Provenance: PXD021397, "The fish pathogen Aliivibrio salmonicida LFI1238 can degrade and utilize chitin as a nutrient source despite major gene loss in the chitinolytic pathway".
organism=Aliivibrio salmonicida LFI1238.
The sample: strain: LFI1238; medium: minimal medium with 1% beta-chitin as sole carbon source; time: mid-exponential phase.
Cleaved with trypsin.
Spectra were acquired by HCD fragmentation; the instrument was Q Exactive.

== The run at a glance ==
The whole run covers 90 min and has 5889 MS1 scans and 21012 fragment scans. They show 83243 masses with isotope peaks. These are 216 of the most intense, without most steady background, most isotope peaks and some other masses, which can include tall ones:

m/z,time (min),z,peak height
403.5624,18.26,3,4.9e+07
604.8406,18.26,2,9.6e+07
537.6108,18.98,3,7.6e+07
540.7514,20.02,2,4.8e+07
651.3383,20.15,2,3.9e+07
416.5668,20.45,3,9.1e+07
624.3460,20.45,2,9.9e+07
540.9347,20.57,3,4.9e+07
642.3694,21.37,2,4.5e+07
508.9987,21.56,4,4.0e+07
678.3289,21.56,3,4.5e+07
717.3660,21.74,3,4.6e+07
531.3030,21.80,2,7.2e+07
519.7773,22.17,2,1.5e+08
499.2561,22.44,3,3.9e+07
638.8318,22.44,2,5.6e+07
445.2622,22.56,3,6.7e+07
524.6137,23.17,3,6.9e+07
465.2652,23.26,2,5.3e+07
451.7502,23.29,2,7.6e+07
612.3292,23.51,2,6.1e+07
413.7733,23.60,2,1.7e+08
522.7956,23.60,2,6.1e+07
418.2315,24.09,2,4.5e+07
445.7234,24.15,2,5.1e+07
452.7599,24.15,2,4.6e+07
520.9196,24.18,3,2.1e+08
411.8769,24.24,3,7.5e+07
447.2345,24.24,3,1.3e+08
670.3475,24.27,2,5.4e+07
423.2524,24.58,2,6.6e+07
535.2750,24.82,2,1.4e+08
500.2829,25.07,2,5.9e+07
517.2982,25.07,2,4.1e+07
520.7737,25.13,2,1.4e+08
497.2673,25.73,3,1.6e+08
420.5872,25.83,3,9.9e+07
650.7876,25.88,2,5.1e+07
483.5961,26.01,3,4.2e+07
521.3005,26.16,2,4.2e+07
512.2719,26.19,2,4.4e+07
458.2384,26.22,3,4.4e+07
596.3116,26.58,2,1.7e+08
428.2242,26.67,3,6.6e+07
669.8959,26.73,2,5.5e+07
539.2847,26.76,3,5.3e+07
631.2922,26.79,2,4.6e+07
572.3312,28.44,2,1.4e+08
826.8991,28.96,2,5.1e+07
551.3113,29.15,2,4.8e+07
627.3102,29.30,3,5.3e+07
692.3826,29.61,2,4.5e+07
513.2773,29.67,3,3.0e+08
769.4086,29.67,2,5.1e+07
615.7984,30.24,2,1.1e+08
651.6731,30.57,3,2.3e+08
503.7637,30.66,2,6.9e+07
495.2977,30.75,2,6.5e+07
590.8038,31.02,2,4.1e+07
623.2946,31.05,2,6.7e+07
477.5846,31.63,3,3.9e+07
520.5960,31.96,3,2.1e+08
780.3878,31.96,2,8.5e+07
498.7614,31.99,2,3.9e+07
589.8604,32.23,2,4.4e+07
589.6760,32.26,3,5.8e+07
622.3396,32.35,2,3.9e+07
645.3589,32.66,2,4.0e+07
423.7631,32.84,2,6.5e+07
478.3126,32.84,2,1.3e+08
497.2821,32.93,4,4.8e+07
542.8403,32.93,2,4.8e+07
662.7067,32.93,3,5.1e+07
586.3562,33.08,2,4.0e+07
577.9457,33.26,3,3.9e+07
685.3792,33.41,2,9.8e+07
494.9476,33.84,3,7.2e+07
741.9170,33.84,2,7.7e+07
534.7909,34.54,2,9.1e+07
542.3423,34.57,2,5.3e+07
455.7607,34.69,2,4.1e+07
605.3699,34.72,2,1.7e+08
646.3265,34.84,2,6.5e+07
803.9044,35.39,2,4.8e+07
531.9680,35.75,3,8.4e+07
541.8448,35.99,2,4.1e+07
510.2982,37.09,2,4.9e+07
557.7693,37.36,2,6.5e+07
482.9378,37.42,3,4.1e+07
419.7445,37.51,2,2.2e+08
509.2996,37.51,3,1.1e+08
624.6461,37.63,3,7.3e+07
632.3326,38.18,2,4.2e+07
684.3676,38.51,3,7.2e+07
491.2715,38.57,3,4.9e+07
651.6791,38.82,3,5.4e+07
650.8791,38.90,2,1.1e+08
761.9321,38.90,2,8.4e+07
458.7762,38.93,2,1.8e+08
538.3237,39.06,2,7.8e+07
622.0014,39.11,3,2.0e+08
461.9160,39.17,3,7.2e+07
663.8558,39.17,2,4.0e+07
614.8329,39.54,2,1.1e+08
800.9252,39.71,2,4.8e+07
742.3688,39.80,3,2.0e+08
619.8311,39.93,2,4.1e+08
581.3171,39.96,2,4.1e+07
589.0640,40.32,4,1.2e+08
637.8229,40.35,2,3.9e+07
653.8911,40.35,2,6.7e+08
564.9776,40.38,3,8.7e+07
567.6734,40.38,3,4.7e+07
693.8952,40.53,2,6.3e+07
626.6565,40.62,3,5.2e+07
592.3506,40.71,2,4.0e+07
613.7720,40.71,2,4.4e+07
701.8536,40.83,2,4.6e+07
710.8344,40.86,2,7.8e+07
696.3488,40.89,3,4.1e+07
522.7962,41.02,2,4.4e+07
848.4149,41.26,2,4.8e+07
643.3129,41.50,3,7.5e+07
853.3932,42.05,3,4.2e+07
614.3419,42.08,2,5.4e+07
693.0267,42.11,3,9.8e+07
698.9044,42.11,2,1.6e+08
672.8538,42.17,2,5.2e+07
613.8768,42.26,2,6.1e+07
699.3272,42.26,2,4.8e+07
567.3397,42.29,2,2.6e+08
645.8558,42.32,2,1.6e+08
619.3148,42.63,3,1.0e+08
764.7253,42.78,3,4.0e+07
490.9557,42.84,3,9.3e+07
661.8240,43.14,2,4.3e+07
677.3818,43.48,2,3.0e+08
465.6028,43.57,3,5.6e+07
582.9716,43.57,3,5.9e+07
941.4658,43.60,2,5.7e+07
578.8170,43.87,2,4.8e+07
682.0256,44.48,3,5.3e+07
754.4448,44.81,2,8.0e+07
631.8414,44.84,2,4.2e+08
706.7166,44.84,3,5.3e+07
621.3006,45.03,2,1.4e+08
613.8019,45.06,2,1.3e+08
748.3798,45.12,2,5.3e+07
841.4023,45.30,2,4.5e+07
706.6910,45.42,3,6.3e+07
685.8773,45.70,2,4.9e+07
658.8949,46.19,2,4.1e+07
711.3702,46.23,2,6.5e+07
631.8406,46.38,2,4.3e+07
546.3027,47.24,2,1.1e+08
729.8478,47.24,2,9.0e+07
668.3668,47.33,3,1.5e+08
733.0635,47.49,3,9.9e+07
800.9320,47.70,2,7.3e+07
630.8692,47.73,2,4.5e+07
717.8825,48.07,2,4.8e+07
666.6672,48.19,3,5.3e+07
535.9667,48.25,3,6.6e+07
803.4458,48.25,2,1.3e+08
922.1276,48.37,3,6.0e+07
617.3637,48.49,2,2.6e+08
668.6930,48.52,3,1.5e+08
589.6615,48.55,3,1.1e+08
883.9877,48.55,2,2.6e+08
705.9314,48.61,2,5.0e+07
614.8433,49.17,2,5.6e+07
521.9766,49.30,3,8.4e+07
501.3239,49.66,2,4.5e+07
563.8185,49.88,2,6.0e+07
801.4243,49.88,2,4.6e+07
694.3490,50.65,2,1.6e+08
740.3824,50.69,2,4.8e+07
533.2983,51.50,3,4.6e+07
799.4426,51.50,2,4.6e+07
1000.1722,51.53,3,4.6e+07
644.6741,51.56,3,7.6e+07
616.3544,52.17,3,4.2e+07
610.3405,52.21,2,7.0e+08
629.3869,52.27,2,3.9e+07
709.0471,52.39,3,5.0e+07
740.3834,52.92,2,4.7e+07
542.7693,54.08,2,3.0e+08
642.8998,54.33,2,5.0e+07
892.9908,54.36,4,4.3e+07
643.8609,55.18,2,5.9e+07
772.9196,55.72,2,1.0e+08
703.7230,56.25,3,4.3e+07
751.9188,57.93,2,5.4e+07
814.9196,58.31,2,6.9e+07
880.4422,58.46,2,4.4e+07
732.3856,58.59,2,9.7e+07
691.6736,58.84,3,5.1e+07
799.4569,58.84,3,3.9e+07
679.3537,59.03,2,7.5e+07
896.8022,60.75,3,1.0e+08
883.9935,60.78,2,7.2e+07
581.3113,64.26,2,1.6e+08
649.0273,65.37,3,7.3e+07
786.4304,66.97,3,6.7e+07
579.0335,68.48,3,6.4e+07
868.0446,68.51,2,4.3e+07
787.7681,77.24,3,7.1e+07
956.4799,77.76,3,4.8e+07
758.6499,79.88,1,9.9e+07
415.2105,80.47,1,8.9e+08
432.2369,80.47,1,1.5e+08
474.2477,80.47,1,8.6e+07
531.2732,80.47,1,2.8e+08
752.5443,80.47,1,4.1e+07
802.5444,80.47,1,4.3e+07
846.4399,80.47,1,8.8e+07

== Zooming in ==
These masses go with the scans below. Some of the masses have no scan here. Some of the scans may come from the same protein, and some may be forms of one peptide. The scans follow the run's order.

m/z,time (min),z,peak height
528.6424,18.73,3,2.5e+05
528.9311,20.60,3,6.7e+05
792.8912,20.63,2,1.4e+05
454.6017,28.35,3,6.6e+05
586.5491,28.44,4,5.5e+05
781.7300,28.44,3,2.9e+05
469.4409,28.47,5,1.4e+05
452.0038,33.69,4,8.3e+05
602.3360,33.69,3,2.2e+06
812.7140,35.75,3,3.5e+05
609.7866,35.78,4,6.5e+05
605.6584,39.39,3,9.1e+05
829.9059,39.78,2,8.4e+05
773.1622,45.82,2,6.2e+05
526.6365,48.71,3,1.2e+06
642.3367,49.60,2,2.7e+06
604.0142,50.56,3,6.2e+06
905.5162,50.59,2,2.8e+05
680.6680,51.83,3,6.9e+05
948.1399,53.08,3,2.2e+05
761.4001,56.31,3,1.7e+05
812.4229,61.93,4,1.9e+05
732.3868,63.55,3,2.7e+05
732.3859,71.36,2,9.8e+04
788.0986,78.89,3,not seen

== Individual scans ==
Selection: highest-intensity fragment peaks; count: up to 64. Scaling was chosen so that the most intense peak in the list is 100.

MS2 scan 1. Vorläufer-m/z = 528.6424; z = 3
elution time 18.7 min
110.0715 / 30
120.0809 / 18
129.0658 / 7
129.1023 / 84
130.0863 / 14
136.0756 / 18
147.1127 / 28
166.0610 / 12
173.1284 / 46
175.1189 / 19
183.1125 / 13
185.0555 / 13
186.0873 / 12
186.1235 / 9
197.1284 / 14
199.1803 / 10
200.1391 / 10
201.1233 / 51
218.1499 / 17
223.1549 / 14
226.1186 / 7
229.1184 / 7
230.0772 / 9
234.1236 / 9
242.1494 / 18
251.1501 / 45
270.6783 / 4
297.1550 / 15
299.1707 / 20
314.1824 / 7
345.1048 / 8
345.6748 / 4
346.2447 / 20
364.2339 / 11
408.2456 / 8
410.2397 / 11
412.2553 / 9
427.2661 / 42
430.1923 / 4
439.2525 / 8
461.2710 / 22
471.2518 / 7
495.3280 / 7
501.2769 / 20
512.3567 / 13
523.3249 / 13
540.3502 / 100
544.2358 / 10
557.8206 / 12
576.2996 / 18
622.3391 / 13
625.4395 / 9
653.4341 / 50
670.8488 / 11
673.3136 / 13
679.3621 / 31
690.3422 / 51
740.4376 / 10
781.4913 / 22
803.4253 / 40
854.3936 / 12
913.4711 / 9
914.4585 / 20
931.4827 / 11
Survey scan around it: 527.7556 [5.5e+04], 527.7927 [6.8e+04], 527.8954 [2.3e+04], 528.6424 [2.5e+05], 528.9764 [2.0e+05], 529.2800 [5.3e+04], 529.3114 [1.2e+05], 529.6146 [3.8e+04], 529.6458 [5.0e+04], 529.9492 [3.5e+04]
Labelled peaks: 129.1023 [y1-H2O] | 130.0863 [y1-NH3] | 147.1127 [y1] | 186.0873 [internal GQ] | 186.1235 [b2] | 200.1391 [y2-H2O] | 201.1233 [y2-NH3] | 218.1499 [y2] | 230.0772 [internal ND] | 242.1494 [internal QL] | 270.6783 [b5^2+] | 297.1550 [b3-NH3] | 299.1707 [internal GQL] | 314.1824 [b3] | 345.1048 [internal NDD] | 345.6748 [y6^2+] | 346.2447 [y3] | 410.2397 [b4-NH3] | 412.2553 [internal GQLL] | 427.2661 [b4] | 430.1923 [internal DDKA] | 461.2710 [y4] | 512.3567 [a5] | 523.3249 [b5-NH3] | 540.3502 [b5] | 576.2996 [y5] | 625.4395 [a6] | 653.4341 [b6] | 673.3136 [y6-NH3] | 690.3422 [y6] | 781.4913 [b7] | 803.4253 [y7] | 913.4711 [y8-H2O] | 914.4585 [y8-NH3] | 931.4827 [y8]
Best hit: KGQLLIQLNDDKAK
Posterior probability: 0.99
Lower-ranked matches: none found

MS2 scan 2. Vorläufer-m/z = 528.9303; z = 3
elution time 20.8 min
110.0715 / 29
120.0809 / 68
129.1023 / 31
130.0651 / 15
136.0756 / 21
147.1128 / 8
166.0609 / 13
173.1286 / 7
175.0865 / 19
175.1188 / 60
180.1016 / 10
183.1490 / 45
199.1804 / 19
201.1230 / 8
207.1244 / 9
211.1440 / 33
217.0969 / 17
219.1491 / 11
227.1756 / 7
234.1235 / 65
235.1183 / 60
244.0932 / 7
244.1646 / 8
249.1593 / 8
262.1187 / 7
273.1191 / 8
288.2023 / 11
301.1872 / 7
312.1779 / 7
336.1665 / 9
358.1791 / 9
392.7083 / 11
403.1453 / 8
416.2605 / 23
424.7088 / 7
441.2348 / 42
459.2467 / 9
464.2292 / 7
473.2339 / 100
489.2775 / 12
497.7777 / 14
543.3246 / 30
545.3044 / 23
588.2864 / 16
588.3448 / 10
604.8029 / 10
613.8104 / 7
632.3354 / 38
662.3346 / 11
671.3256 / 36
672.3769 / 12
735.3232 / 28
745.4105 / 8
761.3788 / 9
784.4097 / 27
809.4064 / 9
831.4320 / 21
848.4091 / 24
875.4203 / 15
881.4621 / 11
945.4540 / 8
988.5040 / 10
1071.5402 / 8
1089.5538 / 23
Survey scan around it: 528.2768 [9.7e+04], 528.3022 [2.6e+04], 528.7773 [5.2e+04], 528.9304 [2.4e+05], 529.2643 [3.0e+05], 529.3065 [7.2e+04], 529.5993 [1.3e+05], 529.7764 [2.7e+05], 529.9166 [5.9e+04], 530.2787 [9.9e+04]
Labelled peaks: 110.0715 [immonium H] | 120.0809 [immonium F] | 175.1188 [y1] | 234.1235 [a2] | 262.1187 [b2] | 288.2023 [y2] | 336.1665 [internal PHT] | 416.2605 [y3] | 545.3044 [y4] | 604.8029 [y10-H2O^2+] | 613.8104 [y10^2+] | 632.3354 [y5] | 662.3346 [y11^2+] | 761.3788 [y6] | 875.4203 [y7] | 988.5040 [y8] | 1071.5402 [y9-H2O] | 1089.5538 [y9]
Best hit: NFPHTLNESEQLR
Posterior probability: 0.99
Lower-ranked matches: none found

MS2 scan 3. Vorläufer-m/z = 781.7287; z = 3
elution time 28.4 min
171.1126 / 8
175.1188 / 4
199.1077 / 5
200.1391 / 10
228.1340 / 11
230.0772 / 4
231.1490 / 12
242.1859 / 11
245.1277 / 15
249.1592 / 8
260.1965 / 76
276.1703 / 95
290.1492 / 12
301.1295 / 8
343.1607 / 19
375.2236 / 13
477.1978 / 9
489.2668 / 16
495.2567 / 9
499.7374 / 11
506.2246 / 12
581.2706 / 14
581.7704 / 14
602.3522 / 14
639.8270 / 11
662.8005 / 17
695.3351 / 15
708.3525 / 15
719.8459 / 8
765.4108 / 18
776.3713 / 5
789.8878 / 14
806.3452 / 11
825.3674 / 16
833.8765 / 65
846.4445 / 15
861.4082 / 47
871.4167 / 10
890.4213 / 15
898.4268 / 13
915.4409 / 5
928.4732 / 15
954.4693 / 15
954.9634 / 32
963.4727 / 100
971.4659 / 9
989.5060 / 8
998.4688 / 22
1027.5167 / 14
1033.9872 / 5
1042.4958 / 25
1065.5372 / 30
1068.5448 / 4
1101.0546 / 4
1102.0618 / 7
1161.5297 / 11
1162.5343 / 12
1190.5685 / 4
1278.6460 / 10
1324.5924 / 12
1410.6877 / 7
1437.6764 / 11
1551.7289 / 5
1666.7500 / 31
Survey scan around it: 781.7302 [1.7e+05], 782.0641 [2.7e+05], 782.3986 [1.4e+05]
Labelled peaks: 171.1126 [internal PT-CO] | 199.1077 [internal PT] | 200.1391 [internal LN-CO] | 228.1340 [internal LN] | 230.0772 [internal ND] | 242.1859 [y2-H2O] | 260.1965 [y2] | 276.1703 [internal FK] | 290.1492 [b3] | 301.1295 [internal HY] | 343.1607 [internal LND] | 375.2236 [y3] | 477.1978 [internal PTYD] | 489.2668 [y4] | 506.2246 [internal YLND] | 602.3522 [y5] | 639.8270 [b11^2+] | 708.3525 [b12^2+] | 765.4108 [y6] | 789.8878 [b13^2+] | 871.4167 [b14^2+] | 928.4732 [y7] | 954.4693 [y15-H2O^2+] | 954.9634 [y15-NH3^2+] | 963.4727 [y15^2+] | 1027.5167 [y16^2+] | 1033.9872 [b17-NH3^2+] | 1042.4958 [b17^2+] | 1065.5372 [y8] | 1101.0546 [y17^2+] | 1278.6460 [b11]
Best hit: AAFKPTYDRLDHYYLNDIK
Posterior probability: 0.99
Lower-ranked matches: none found

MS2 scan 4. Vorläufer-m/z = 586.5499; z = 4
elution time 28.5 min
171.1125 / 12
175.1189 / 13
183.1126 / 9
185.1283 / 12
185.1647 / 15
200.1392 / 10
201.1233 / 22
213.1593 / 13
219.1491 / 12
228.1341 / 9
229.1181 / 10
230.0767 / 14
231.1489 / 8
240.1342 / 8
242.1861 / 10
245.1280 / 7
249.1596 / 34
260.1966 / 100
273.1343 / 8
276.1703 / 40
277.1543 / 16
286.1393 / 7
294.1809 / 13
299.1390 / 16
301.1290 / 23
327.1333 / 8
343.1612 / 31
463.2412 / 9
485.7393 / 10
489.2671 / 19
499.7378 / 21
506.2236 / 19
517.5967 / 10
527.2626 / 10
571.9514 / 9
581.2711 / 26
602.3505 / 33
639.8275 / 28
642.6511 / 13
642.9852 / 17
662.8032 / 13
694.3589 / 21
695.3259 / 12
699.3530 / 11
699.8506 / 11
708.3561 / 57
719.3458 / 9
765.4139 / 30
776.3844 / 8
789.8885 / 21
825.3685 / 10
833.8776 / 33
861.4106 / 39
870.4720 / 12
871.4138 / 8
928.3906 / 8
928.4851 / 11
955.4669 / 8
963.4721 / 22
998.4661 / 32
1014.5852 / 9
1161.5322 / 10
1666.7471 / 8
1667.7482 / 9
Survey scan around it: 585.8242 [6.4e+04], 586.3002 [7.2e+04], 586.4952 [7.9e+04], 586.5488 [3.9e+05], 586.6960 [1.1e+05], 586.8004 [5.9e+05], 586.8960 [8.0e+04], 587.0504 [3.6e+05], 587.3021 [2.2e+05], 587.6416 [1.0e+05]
Same neutral mass as scan 3, in a different charge state and at about the same time. The peaks in common include that scan's b13^2+, b14^2+, y2, y4, y5, y6, y7 and y15^2+.
Labelled peaks: 242.1861 [y2-H2O] | 260.1966 [y2] | 343.1612 [internal LND] | 489.2671 [y4] | 506.2236 [internal YLND] | 602.3505 [y5] | 639.8275 [b11^2+] | 642.6511 [y15^3+] | 642.9852 [y15^3+ isotope] | 699.3530 [b12-H2O^2+] | 699.8506 [b12-H2O^2+ isotope] | 708.3561 [b12^2+] | 765.4139 [y6] | 789.8885 [b13^2+] | 871.4138 [b14^2+] | 928.4851 [y7] | 963.4721 [y15^2+]
Best hit: AAFKPTYDRLDHYYLNDIK
Posterior probability: 0.90
Lower-ranked matches: none found

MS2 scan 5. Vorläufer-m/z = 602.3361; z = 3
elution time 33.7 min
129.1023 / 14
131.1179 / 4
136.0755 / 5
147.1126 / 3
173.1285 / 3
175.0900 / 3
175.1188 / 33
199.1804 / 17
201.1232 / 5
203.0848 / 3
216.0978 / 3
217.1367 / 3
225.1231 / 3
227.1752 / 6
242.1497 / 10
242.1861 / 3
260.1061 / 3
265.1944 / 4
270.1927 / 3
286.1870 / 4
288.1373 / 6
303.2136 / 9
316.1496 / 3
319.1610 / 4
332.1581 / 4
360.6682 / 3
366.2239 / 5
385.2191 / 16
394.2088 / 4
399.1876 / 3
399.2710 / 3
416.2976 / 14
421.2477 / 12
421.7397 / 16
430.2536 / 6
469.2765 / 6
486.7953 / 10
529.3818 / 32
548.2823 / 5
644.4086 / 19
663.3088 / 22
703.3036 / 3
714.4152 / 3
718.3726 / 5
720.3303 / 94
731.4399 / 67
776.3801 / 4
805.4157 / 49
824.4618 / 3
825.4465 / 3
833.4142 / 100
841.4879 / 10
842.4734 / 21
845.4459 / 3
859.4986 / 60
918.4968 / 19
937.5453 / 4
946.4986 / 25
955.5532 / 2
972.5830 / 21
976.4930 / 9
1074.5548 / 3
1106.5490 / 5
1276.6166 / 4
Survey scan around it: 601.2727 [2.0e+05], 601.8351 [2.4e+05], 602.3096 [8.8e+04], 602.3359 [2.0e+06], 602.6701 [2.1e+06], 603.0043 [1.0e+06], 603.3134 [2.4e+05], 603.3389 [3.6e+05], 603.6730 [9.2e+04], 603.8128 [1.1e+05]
Labelled peaks: 136.0755 [immonium Y] | 175.1188 [y1] | 199.1804 [internal II-CO] | 216.0978 [internal QS] | 227.1752 [internal II] | 242.1497 [internal IQ] | 242.1861 [internal LK] | 265.1944 [y4^2+] | 270.1927 [b2] | 286.1870 [y2-NH3] | 303.2136 [y2] | 316.1496 [internal SDI] | 332.1581 [b5^2+] | 360.6682 [b6^2+] | 366.2239 [y6^2+] | 385.2191 [b3] | 399.2710 [y3-NH3] | 416.2976 [y3] | 421.2477 [y7-H2O^2+] | 421.7397 [y7-NH3^2+] | 430.2536 [y7^2+] | 486.7953 [y8^2+] | 529.3818 [y4] | 548.2823 [b4] | 644.4086 [y5] | 663.3088 [b5] | 703.3036 [b6-NH3] | 714.4152 [y6-NH3] | 720.3303 [b6] | 731.4399 [y6] | 805.4157 [a7] | 833.4142 [b7] | 841.4879 [y7-H2O] | 842.4734 [y7-NH3] | 859.4986 [y7] | 946.4986 [b8] | 955.5532 [y8-NH3] | 972.5830 [y8] | 1074.5548 [b9] | 1276.6166 [b11]
Best hit: RLDYDGIIQSDILKR
Posterior probability: 0.99
Lower-ranked matches: none found

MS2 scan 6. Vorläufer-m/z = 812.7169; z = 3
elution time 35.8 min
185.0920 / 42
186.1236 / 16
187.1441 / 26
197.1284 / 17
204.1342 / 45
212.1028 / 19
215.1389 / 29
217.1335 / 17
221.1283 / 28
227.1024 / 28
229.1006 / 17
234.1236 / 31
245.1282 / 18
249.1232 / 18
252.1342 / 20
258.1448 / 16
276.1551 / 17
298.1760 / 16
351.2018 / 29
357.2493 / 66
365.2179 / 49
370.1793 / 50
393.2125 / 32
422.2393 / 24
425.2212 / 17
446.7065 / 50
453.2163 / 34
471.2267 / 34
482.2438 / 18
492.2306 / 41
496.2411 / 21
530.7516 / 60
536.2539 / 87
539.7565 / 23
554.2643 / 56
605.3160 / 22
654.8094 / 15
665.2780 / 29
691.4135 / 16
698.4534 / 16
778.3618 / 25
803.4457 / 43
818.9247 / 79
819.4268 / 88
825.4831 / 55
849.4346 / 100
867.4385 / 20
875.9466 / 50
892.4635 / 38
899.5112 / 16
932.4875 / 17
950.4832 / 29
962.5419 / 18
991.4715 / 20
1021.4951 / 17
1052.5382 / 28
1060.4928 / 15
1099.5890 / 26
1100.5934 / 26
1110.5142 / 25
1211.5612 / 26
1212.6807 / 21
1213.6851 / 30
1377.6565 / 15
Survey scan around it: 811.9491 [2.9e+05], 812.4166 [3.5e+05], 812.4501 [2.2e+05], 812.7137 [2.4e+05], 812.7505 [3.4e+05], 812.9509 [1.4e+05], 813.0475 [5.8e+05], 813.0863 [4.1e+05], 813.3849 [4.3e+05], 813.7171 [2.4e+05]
Labelled peaks: 234.1236 [a2] | 258.1448 [y2-H2O] | 276.1551 [y2] | 425.2212 [y7^2+] | 446.7065 [b7^2+] | 492.2306 [y4] | 496.2411 [b8^2+] | 530.7516 [b9-H2O^2+] | 539.7565 [b9^2+] | 605.3160 [y5] | 654.8094 [b11-H2O^2+] | 665.2780 [b5] | 778.3618 [b6] | 849.4346 [y7] | 950.4832 [y8] | 991.4715 [b8] | 1060.4928 [b9-H2O] | 1110.5142 [y9] | 1211.5612 [y10]
Best hit: NFEHHLNVSFTC(cam)TPFLSEEK
Posterior probability: 0.99
Lower-ranked matches: none found

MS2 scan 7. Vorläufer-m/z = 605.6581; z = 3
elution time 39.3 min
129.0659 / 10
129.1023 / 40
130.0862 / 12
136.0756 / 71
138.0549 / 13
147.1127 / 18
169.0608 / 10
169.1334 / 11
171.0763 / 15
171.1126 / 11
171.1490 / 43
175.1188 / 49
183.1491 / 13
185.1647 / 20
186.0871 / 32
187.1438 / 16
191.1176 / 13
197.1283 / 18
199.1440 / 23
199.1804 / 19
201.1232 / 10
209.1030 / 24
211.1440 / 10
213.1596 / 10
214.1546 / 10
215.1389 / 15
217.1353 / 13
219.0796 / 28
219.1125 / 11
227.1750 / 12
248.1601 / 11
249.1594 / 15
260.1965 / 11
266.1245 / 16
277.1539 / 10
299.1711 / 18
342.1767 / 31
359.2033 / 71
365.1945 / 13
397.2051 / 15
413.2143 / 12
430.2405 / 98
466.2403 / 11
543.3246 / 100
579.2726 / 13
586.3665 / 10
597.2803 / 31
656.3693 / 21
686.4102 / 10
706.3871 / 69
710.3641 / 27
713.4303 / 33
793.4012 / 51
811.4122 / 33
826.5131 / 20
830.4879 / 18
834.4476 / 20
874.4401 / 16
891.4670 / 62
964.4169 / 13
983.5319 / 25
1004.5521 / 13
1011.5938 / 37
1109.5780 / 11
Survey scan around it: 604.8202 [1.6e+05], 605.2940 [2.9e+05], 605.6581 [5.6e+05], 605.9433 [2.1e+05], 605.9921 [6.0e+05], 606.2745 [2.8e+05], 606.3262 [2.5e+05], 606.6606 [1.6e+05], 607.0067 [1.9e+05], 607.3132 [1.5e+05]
Labelled peaks: 136.0756 [immonium Y] | 171.1126 [internal LG] | 175.1188 [y1] | 186.0871 [internal GQ] | 187.1438 [internal LT-CO] | 197.1283 [internal LT-H2O] | 201.1232 [internal VT] | 209.1030 [b2] | 215.1389 [internal LT] | 249.1594 [internal YL-CO] | 266.1245 [b3] | 277.1539 [internal YL] | 299.1711 [internal LGQ] | 342.1767 [y3-NH3] | 359.2033 [y3] | 365.1945 [b4] | 397.2051 [b8-H2O^2+] | 413.2143 [y4-NH3] | 430.2405 [y4] | 466.2403 [b5] | 543.3246 [y5] | 579.2726 [b6-H2O] | 597.2803 [b6] | 706.3871 [y6] | 710.3641 [b7] | 793.4012 [b8-H2O] | 811.4122 [b8] | 834.4476 [y7] | 874.4401 [y8-NH3] | 891.4670 [y8] | 1004.5521 [y9] | 1109.5780 [b11]
Best hit: AHGVTMLTLGQYLAPSR
Posterior probability: 0.99
Lower-ranked matches: none found

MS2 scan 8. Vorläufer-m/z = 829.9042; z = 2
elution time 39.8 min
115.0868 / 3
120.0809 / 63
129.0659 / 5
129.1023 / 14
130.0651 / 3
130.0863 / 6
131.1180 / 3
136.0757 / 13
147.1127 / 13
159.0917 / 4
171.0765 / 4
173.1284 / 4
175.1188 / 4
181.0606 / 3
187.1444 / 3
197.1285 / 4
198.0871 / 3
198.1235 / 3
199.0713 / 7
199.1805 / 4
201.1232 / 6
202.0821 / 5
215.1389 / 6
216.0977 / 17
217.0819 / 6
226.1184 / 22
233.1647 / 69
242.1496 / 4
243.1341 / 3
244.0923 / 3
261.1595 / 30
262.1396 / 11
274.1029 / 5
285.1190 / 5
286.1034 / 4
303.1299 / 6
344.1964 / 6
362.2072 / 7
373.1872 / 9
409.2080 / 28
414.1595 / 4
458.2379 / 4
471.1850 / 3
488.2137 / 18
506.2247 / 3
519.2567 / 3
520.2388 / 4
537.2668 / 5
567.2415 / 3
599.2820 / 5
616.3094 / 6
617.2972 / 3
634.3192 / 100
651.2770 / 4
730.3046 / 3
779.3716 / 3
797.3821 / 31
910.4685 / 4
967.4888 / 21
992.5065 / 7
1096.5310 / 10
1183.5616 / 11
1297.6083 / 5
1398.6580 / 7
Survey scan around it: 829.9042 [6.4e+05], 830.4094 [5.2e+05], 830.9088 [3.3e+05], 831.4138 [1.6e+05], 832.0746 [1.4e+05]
Labelled peaks: 120.0809 [immonium F] | 129.1023 [y1-H2O] | 130.0863 [y1-NH3] | 136.0757 [immonium Y] | 147.1127 [y1] | 187.1444 [internal LT-CO] | 197.1285 [internal LT-H2O] | 198.0871 [internal TN-H2O] | 198.1235 [internal PQ-CO] | 199.0713 [internal SE-H2O] | 202.0821 [internal NS] | 215.1389 [internal LT] | 216.0977 [internal TN] | 217.0819 [internal SE] | 226.1184 [internal PQ] | 233.1647 [a2] | 261.1595 [b2] | 262.1396 [y2] | 274.1029 [internal SEG] | 285.1190 [internal TNS-H2O] | 303.1299 [internal TNS] | 344.1964 [b3-H2O] | 362.2072 [b3] | 373.1872 [internal PQF] | 409.2080 [y3] | 458.2379 [b4-H2O] | 488.2137 [internal PQFD] | 519.2567 [y4-H2O] | 520.2388 [y4-NH3] | 537.2668 [y4] | 616.3094 [y5-H2O] | 617.2972 [y5-NH3] | 634.3192 [y5] | 779.3716 [y6-H2O] | 797.3821 [y6] | 910.4685 [y7] | 967.4888 [y8] | 1096.5310 [y9] | 1183.5616 [y10] | 1297.6083 [y11] | 1398.6580 [y12]
Best hit: FLTNSEGLYPQFDK
Posterior probability: 0.99
Lower-ranked matches: none found

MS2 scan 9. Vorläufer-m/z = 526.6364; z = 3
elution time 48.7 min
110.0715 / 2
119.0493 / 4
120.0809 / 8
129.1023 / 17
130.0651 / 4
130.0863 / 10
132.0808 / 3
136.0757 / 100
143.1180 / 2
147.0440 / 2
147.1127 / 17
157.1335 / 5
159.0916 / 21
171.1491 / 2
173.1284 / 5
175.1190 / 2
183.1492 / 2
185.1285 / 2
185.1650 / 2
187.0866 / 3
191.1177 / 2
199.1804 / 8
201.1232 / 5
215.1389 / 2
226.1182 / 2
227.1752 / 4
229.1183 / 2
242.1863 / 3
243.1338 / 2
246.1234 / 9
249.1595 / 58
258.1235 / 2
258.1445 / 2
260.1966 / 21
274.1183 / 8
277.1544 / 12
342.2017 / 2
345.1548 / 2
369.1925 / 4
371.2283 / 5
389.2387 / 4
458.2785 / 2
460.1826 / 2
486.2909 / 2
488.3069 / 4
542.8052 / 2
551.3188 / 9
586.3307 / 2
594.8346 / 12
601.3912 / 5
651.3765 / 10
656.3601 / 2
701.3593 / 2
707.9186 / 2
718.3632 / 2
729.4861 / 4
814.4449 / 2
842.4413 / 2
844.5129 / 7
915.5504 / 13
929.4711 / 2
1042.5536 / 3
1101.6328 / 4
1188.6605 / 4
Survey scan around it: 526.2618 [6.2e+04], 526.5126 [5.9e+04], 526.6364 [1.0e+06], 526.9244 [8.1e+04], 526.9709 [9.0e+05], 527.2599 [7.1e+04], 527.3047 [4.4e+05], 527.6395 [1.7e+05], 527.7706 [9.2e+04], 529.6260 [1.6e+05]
Labelled peaks: 129.1023 [y1-H2O] | 130.0863 [y1-NH3] | 136.0757 [immonium Y] | 147.1127 [y1] | 159.0916 [immonium W] | 173.1284 [internal LS-CO] | 199.1804 [internal LL-CO] | 201.1232 [internal LS] | 215.1389 [internal EL-CO] | 227.1752 [internal LL] | 229.1183 [internal VE] | 242.1863 [y2-H2O] | 243.1338 [internal EL] | 246.1234 [internal SW-CO] | 249.1595 [a2] | 258.1235 [internal WA] | 260.1966 [y2] | 274.1183 [internal SW] | 277.1544 [b2] | 342.2017 [internal LVE] | 345.1548 [internal SWA] | 371.2283 [y3-H2O] | 389.2387 [y3] | 458.2785 [y8^2+] | 460.1826 [internal SWAD] | 488.3069 [y4] | 542.8052 [y9-NH3^2+] | 551.3188 [y9^2+] | 586.3307 [b10-H2O^2+] | 594.8346 [y10^2+] | 601.3912 [y5] | 651.3765 [y11^2+] | 707.9186 [y12^2+] | 729.4861 [y6] | 844.5129 [y7] | 915.5504 [y8] | 1101.6328 [y9] | 1188.6605 [y10]
Best hit: YLLSWADKLVELK
Posterior probability: 0.99
Lower-ranked matches: none found

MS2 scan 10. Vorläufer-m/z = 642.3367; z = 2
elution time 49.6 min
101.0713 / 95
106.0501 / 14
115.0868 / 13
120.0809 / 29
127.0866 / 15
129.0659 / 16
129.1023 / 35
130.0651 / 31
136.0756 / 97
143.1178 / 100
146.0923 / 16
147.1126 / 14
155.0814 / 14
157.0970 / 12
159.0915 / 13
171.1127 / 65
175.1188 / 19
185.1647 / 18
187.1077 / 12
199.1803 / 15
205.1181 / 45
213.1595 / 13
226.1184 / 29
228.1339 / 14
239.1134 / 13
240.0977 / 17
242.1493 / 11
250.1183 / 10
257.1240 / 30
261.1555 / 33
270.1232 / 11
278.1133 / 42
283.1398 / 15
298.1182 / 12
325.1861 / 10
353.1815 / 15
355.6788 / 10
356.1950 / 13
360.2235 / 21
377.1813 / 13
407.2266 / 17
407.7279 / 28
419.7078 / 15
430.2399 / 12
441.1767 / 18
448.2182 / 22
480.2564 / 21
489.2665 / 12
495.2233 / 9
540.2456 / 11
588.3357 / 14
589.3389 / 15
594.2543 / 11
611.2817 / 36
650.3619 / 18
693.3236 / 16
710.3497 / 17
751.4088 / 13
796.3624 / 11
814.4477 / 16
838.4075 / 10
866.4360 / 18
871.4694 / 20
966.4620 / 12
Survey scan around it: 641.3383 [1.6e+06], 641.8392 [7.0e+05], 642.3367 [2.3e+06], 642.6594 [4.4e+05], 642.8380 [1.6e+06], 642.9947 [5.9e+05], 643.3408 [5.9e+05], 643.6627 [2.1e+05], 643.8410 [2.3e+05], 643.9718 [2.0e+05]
Labelled peaks: 101.0713 [immonium Q] | 106.0501 [y1] | 136.0756 [immonium Y] | 143.1178 [a2] | 171.1127 [b2] | 187.1077 [y2-H2O] | 205.1181 [y2] | 356.1950 [internal VQQ] | 377.1813 [internal VYN] | 441.1767 [internal YNY] | 448.2182 [b4] | 540.2456 [internal VYNY] | 594.2543 [b5-NH3] | 611.2817 [b5] | 693.3236 [b6-NH3] | 710.3497 [b6] | 838.4075 [b7] | 966.4620 [b8]
Best hit: AVYNYVQQLVS
Posterior probability: 0.99
Lower-ranked matches: none found
Probably co-isolated: GVM(ox)TELGSVAVDTGIFTGR, 3+, precursor 642.66. Ions: 157.0970 [b2] | 175.1188 [y1] | 480.2564 [y4] | 650.3619 [y6] | 751.4088 [y7] | 866.4360 [y8]

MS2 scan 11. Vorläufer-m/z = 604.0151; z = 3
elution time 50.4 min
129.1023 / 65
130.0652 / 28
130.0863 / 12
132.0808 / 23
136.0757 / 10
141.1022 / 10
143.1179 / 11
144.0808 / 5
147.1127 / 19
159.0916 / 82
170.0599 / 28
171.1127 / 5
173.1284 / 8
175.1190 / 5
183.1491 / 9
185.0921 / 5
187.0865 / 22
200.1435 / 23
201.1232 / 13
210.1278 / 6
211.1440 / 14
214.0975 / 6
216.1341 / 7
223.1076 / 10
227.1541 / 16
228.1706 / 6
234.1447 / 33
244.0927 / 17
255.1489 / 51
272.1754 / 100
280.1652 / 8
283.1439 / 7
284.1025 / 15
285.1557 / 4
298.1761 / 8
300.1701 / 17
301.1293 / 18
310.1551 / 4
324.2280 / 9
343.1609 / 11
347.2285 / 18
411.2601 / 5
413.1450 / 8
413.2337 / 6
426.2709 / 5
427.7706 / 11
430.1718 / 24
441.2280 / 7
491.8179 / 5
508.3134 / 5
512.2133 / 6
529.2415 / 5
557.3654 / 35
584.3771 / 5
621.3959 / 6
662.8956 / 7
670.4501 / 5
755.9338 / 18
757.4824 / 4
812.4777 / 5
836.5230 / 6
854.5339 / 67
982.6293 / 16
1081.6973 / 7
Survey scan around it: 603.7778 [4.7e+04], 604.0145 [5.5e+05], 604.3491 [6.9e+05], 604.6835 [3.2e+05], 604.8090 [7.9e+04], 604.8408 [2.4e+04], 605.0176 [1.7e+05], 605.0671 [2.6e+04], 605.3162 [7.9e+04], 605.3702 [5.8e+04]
Labelled peaks: 129.1023 [y1-H2O] | 130.0863 [y1-NH3] | 147.1127 [y1] | 159.0916 [immonium W] | 173.1284 [internal SL-CO] | 183.1491 [internal LP-CO] | 185.0921 [internal PS] | 201.1232 [internal SL] | 211.1440 [internal LP] | 216.1341 [y2-H2O] | 228.1706 [internal VK] | 234.1447 [y2] | 244.0927 [internal NE] | 272.1754 [a2] | 280.1652 [internal PSL-H2O] | 298.1761 [internal PSL] | 300.1701 [b2] | 301.1293 [internal WN] | 324.2280 [internal LPL] | 343.1609 [internal NEV] | 347.2285 [y3] | 411.2601 [internal SLPL] | 426.2709 [internal KPSL] | 427.7706 [y8^2+] | 430.1718 [internal WNE] | 491.8179 [y9^2+] | 508.3134 [internal PSLPL] | 529.2415 [internal WNEV] | 557.3654 [y5] | 621.3959 [internal PSLPLL] | 662.8956 [y12^2+] | 670.4501 [y6] | 755.9338 [y13^2+] | 757.4824 [y7] | 812.4777 [y14^2+] | 836.5230 [y8-H2O] | 854.5339 [y8] | 982.6293 [y9] | 1081.6973 [y10]
Best hit: WIWNEVKPSLPLLSK
Posterior probability: 0.99
Lower-ranked matches: none found

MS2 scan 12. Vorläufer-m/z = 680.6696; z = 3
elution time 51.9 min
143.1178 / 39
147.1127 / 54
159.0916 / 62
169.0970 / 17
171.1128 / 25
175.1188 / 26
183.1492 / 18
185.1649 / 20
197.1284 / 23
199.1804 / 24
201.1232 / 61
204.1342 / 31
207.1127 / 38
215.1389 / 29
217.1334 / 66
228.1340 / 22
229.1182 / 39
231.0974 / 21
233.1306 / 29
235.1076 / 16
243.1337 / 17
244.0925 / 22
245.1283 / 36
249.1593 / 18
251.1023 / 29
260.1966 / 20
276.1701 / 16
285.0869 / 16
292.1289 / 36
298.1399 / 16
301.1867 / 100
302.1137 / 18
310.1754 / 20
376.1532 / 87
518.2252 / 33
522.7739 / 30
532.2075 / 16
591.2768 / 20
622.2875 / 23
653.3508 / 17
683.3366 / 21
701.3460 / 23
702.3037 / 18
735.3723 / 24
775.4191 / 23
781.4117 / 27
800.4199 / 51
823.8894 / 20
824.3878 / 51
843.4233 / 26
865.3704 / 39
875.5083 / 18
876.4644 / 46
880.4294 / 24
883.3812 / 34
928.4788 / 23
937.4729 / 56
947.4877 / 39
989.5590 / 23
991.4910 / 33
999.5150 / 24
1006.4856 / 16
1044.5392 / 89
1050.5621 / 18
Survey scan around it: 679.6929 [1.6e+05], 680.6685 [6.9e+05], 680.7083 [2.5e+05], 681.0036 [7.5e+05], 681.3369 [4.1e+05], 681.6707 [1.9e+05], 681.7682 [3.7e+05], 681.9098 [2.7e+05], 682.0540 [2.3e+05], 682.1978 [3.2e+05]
Labelled peaks: 147.1127 [y1] | 310.1754 [y2] | 518.2252 [b4-H2O] | 522.7739 [y8^2+] | 622.2875 [internal PFFTE] | 653.3508 [y5] | 702.3037 [b6-H2O] | 735.3723 [internal PFFTEL] | 800.4199 [y6] | 865.3704 [b7-H2O] | 883.3812 [b7] | 947.4877 [y7] | 1044.5392 [y8]
Best hit: EYKDPSYLPFFTELYK
Posterior probability: 0.90
Lower-ranked matches: none found

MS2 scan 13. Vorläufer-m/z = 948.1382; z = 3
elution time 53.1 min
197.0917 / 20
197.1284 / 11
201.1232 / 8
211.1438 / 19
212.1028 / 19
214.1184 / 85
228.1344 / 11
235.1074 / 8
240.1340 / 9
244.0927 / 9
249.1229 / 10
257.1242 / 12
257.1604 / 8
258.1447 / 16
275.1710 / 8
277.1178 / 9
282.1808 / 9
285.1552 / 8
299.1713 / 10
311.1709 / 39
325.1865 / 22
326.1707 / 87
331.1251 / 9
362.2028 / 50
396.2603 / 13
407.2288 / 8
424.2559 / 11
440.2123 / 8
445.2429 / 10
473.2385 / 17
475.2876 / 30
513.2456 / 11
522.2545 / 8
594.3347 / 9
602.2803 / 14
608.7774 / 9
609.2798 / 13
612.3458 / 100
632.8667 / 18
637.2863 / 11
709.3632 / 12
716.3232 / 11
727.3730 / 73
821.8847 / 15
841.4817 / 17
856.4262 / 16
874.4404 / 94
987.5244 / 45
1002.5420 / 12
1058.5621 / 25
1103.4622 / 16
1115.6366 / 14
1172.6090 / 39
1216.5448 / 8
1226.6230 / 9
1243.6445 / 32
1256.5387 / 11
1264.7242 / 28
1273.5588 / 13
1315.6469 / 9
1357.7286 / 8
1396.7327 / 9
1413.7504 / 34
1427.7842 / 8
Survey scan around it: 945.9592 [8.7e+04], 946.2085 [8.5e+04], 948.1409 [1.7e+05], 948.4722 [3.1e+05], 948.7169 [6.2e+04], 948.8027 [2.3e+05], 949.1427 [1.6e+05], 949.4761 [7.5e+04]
Labelled peaks: none made
Best hit: no peptide assigned

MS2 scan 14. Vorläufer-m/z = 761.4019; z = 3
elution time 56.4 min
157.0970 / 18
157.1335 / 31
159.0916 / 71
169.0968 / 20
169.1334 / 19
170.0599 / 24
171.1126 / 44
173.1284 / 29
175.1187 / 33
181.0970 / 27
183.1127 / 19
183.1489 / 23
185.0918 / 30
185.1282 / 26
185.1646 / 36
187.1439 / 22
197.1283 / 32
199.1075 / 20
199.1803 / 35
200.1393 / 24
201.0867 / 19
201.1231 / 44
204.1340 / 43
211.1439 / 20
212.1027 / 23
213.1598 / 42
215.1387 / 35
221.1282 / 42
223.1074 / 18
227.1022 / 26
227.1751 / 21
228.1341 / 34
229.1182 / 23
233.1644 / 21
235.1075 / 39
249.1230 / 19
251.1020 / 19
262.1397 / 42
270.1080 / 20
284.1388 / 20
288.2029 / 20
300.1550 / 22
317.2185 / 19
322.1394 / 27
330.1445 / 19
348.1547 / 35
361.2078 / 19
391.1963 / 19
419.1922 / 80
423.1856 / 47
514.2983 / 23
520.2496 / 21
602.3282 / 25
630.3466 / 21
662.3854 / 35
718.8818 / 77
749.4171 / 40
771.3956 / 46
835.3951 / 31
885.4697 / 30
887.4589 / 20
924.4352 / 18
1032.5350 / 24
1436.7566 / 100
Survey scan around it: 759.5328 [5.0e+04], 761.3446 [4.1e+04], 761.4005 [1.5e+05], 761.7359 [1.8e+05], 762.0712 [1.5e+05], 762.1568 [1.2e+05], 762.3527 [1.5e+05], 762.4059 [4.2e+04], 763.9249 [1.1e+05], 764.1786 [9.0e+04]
Labelled peaks: 173.1284 [a2] | 183.1127 [b2-H2O] | 201.1231 [b2] | 262.1397 [y2] | 361.2078 [y3] | 718.8818 [y12^2+] | 885.4697 [y7] | 1032.5350 [y8] | 1436.7566 [y12]
Best hit: LSNPSYAIPLGHFLYTFVDK
Posterior probability: 0.90
Lower-ranked matches: none found

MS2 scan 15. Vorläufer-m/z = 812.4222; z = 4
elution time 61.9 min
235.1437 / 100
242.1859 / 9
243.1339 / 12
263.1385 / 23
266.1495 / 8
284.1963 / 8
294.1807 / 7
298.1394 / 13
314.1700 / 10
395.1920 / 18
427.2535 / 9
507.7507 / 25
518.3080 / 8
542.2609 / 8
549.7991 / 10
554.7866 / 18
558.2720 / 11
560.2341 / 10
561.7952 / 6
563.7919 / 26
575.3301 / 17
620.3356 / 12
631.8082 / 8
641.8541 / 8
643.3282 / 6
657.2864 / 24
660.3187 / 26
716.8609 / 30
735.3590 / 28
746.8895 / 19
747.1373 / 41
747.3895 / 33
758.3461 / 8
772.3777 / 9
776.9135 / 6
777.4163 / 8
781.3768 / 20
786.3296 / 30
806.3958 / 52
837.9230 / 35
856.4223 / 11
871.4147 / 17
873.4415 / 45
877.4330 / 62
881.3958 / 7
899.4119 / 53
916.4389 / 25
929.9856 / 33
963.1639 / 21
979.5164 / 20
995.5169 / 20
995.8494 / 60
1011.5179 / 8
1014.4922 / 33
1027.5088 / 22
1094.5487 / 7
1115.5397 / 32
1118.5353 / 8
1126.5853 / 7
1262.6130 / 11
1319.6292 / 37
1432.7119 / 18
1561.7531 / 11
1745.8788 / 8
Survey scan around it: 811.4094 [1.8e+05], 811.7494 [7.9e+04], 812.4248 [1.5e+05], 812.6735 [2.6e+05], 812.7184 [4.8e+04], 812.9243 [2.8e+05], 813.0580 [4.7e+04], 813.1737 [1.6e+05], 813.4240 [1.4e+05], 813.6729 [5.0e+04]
Labelled peaks: 235.1437 [a2] | 242.1859 [internal LK] | 243.1339 [internal EL] | 263.1385 [b2] | 266.1495 [internal PPA] | 284.1963 [internal VIA] | 294.1807 [internal VPP] | 298.1394 [internal PAE] | 314.1700 [internal ALE] | 395.1920 [y7-NH3^2+] | 427.2535 [internal IALE] | 507.7507 [y9^2+] | 518.3080 [y4] | 542.2609 [internal PPAEF] | 558.2720 [y10^2+] | 560.2341 [internal PAEFD] | 575.3301 [y5] | 631.8082 [y11^2+] | 657.2864 [internal PPAEFD] | 660.3187 [y12^2+] | 716.8609 [y13^2+] | 735.3590 [y6] | 746.8895 [y27^4+] | 747.1373 [y27^4+ isotope] | 747.3895 [y27^4+ 2nd isotope] | 772.3777 [y14-H2O^2+] | 781.3768 [y14^2+] | 806.3958 [y7] | 837.9230 [y15^2+] | 873.4415 [y16^2+] | 877.4330 [y8] | 929.9856 [y17^2+] | 963.1639 [y26^3+] | 979.5164 [y18^2+] | 995.5169 [y27^3+] | 995.8494 [y27^3+ isotope] | 1014.4922 [y9] | 1115.5397 [y10] | 1262.6130 [y11] | 1319.6292 [y12] | 1432.7119 [y13] | 1561.7531 [y14] | 1745.8788 [y16]
Best hit: YVPPAEFDELKVIALELGFTHAAC(cam)GPFVR
Posterior probability: 0.99
Lower-ranked matches: none found

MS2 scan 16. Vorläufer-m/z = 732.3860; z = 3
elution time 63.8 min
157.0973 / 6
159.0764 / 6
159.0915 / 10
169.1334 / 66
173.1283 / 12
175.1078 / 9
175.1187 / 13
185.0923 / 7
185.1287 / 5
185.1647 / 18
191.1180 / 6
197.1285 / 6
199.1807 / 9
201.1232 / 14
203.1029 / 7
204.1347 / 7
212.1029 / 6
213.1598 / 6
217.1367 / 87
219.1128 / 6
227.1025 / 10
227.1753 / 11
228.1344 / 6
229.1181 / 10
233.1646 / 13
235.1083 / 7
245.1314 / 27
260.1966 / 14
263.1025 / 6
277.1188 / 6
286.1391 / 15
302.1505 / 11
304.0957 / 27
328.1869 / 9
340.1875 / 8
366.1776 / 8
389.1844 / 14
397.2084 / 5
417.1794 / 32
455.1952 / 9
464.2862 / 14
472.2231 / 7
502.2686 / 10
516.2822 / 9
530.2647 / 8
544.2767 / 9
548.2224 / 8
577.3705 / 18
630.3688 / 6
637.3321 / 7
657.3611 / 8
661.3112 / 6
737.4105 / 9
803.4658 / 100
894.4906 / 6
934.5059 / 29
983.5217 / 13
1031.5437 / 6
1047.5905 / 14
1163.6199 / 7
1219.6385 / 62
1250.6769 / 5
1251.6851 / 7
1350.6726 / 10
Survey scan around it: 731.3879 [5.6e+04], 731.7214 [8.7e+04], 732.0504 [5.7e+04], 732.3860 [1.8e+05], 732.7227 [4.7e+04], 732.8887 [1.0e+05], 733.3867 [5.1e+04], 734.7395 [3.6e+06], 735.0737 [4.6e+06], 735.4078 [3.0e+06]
Labelled peaks: 201.1232 [a2] | 204.1347 [y2] | 229.1181 [b2] | 366.1776 [b3] | 637.3321 [b6] | 983.5217 [y9]
Best hit: DLHISAPFAGTVGFIDFSLGK picked at isotope +3
Posterior probability: 0.40
Lower-ranked matches: TTGSFEVSIQLHSEVFATLK picked at isotope +1 (0.20); something unlisted (0.40)

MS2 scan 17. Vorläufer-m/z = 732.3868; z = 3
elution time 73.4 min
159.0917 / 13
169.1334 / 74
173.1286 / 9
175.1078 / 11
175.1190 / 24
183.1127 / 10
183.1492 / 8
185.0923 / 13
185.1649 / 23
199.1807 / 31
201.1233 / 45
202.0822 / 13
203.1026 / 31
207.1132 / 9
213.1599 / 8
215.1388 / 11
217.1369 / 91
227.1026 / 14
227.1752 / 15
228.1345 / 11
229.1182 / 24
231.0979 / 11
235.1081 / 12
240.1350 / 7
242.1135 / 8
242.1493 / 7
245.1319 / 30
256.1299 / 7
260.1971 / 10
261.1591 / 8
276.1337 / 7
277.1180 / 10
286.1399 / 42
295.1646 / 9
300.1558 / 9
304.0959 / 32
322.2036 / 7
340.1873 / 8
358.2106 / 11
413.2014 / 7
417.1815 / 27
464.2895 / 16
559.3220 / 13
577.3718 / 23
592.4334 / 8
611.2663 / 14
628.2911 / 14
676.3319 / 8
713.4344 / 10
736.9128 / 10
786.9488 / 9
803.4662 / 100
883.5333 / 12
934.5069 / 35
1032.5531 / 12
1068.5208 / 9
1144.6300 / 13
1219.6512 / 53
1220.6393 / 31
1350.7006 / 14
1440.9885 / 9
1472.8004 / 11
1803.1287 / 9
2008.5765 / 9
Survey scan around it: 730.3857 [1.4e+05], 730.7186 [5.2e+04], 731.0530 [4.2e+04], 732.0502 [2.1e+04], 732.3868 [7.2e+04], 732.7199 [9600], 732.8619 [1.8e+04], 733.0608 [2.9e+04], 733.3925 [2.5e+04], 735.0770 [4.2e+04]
Labelled peaks: none made
Best hit: no confident match

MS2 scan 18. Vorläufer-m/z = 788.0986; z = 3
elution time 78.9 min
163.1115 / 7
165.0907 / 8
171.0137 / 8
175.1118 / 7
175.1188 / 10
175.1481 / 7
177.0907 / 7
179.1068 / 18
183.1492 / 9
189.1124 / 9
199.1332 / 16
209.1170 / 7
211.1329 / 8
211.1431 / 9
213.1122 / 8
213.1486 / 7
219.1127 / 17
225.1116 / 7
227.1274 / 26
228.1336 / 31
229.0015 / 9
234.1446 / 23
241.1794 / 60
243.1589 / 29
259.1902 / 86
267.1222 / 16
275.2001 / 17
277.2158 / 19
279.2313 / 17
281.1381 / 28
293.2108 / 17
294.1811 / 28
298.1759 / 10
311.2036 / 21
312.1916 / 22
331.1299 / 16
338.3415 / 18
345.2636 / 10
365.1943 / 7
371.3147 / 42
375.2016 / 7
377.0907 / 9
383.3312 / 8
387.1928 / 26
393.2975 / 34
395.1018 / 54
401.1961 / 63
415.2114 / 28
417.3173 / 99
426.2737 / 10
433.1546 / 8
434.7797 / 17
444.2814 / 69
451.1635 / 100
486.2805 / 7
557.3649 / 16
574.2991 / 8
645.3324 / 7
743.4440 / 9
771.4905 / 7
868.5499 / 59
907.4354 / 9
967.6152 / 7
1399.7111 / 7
Labelled peaks: none made
Best hit: unassigned

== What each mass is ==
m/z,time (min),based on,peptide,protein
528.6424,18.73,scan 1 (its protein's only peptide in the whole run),KGQLLIQLNDDKAK,"Secretion protein, HlyD family (B6EH66) (rests on one peptide)"
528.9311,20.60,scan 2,NFPHTLNESEQLR,sbcB
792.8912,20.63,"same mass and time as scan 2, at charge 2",NFPHTLNESEQLR,sbcB
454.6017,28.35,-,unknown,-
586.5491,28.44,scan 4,AAFKPTYDRLDHYYLNDIK,"6-carboxy-5,6,7,8-tetrahydropterin synthase (B6EKD1)"
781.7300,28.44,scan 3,AAFKPTYDRLDHYYLNDIK,"6-carboxy-5,6,7,8-tetrahydropterin synthase (B6EKD1)"
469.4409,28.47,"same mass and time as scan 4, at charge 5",AAFKPTYDRLDHYYLNDIK,"6-carboxy-5,6,7,8-tetrahydropterin synthase (B6EKD1)"
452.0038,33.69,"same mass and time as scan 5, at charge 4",RLDYDGIIQSDILKR,Large ribosomal RNA subunit accumulation protein YceD (B6EIZ5)
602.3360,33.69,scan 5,RLDYDGIIQSDILKR,Large ribosomal RNA subunit accumulation protein YceD (B6EIZ5)
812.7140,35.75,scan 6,NFEHHLNVSFTC(cam)TPFLSEEK,Large ribosomal RNA subunit accumulation protein YceD (B6EIZ5)
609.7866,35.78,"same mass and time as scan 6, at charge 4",NFEHHLNVSFTC(cam)TPFLSEEK,Large ribosomal RNA subunit accumulation protein YceD (B6EIZ5)
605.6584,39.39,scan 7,AHGVTMLTLGQYLAPSR,lipA
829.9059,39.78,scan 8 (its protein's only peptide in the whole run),FLTNSEGLYPQFDK,VSAL_I2183 (rests on one peptide)
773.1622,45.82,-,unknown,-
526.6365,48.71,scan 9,YLLSWADKLVELK,tdk
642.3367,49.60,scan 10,AVYNYVQQLVS,sbcB
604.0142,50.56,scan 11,WIWNEVKPSLPLLSK,"6-carboxy-5,6,7,8-tetrahydropterin synthase (B6EKD1)"
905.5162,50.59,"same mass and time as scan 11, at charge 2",WIWNEVKPSLPLLSK,"6-carboxy-5,6,7,8-tetrahydropterin synthase (B6EKD1)"
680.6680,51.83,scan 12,EYKDPSYLPFFTELYK,Exported protein (B6EKU5)
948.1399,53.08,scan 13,unknown,-
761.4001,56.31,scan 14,LSNPSYAIPLGHFLYTFVDK,Exported protein (B6EKU5)
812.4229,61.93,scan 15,YVPPAEFDELKVIALELGFTHAAC(cam)GPFVR,lipA
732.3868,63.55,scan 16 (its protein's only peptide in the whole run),DLHISAPFAGTVGFIDFSLGK picked at isotope +3 (only a guess),"Secretion protein, HlyD family (B6EH66), if the peptide is right (rests on one peptide)"
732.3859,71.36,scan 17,unknown,-
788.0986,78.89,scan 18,unknown,-

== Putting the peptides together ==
- Scans 2 and 10: 2 peptides of Exodeoxyribonuclease I (sbcB, B6EMI0). These scans cover residues 413-425 and 464-474 of its 474 residues.
- Scans 3, 4 and 11: 2 peptides of 6-carboxy-5,6,7,8-tetrahydropterin synthase (VSAL_I1330, B6EKD1). These scans cover residues 59-77 and 90-104 of its 120 residues.
- Scans 5 and 6: 2 peptides of Large ribosomal RNA subunit accumulation protein YceD (VSAL_I2236, B6EIZ5). These scans cover residues 19-33 and 79-98 of its 173 residues.
- Scans 7 and 15: 2 peptides of Lipoyl synthase (lipA, B6EIF3). These scans cover residues 254-270 and 278-306 of its 321 residues.
- Scans 12 and 14: 2 peptides of Exported protein (VSAL_I1433, B6EKU5). These scans cover residues 93-112 and 380-395 of its 963 residues.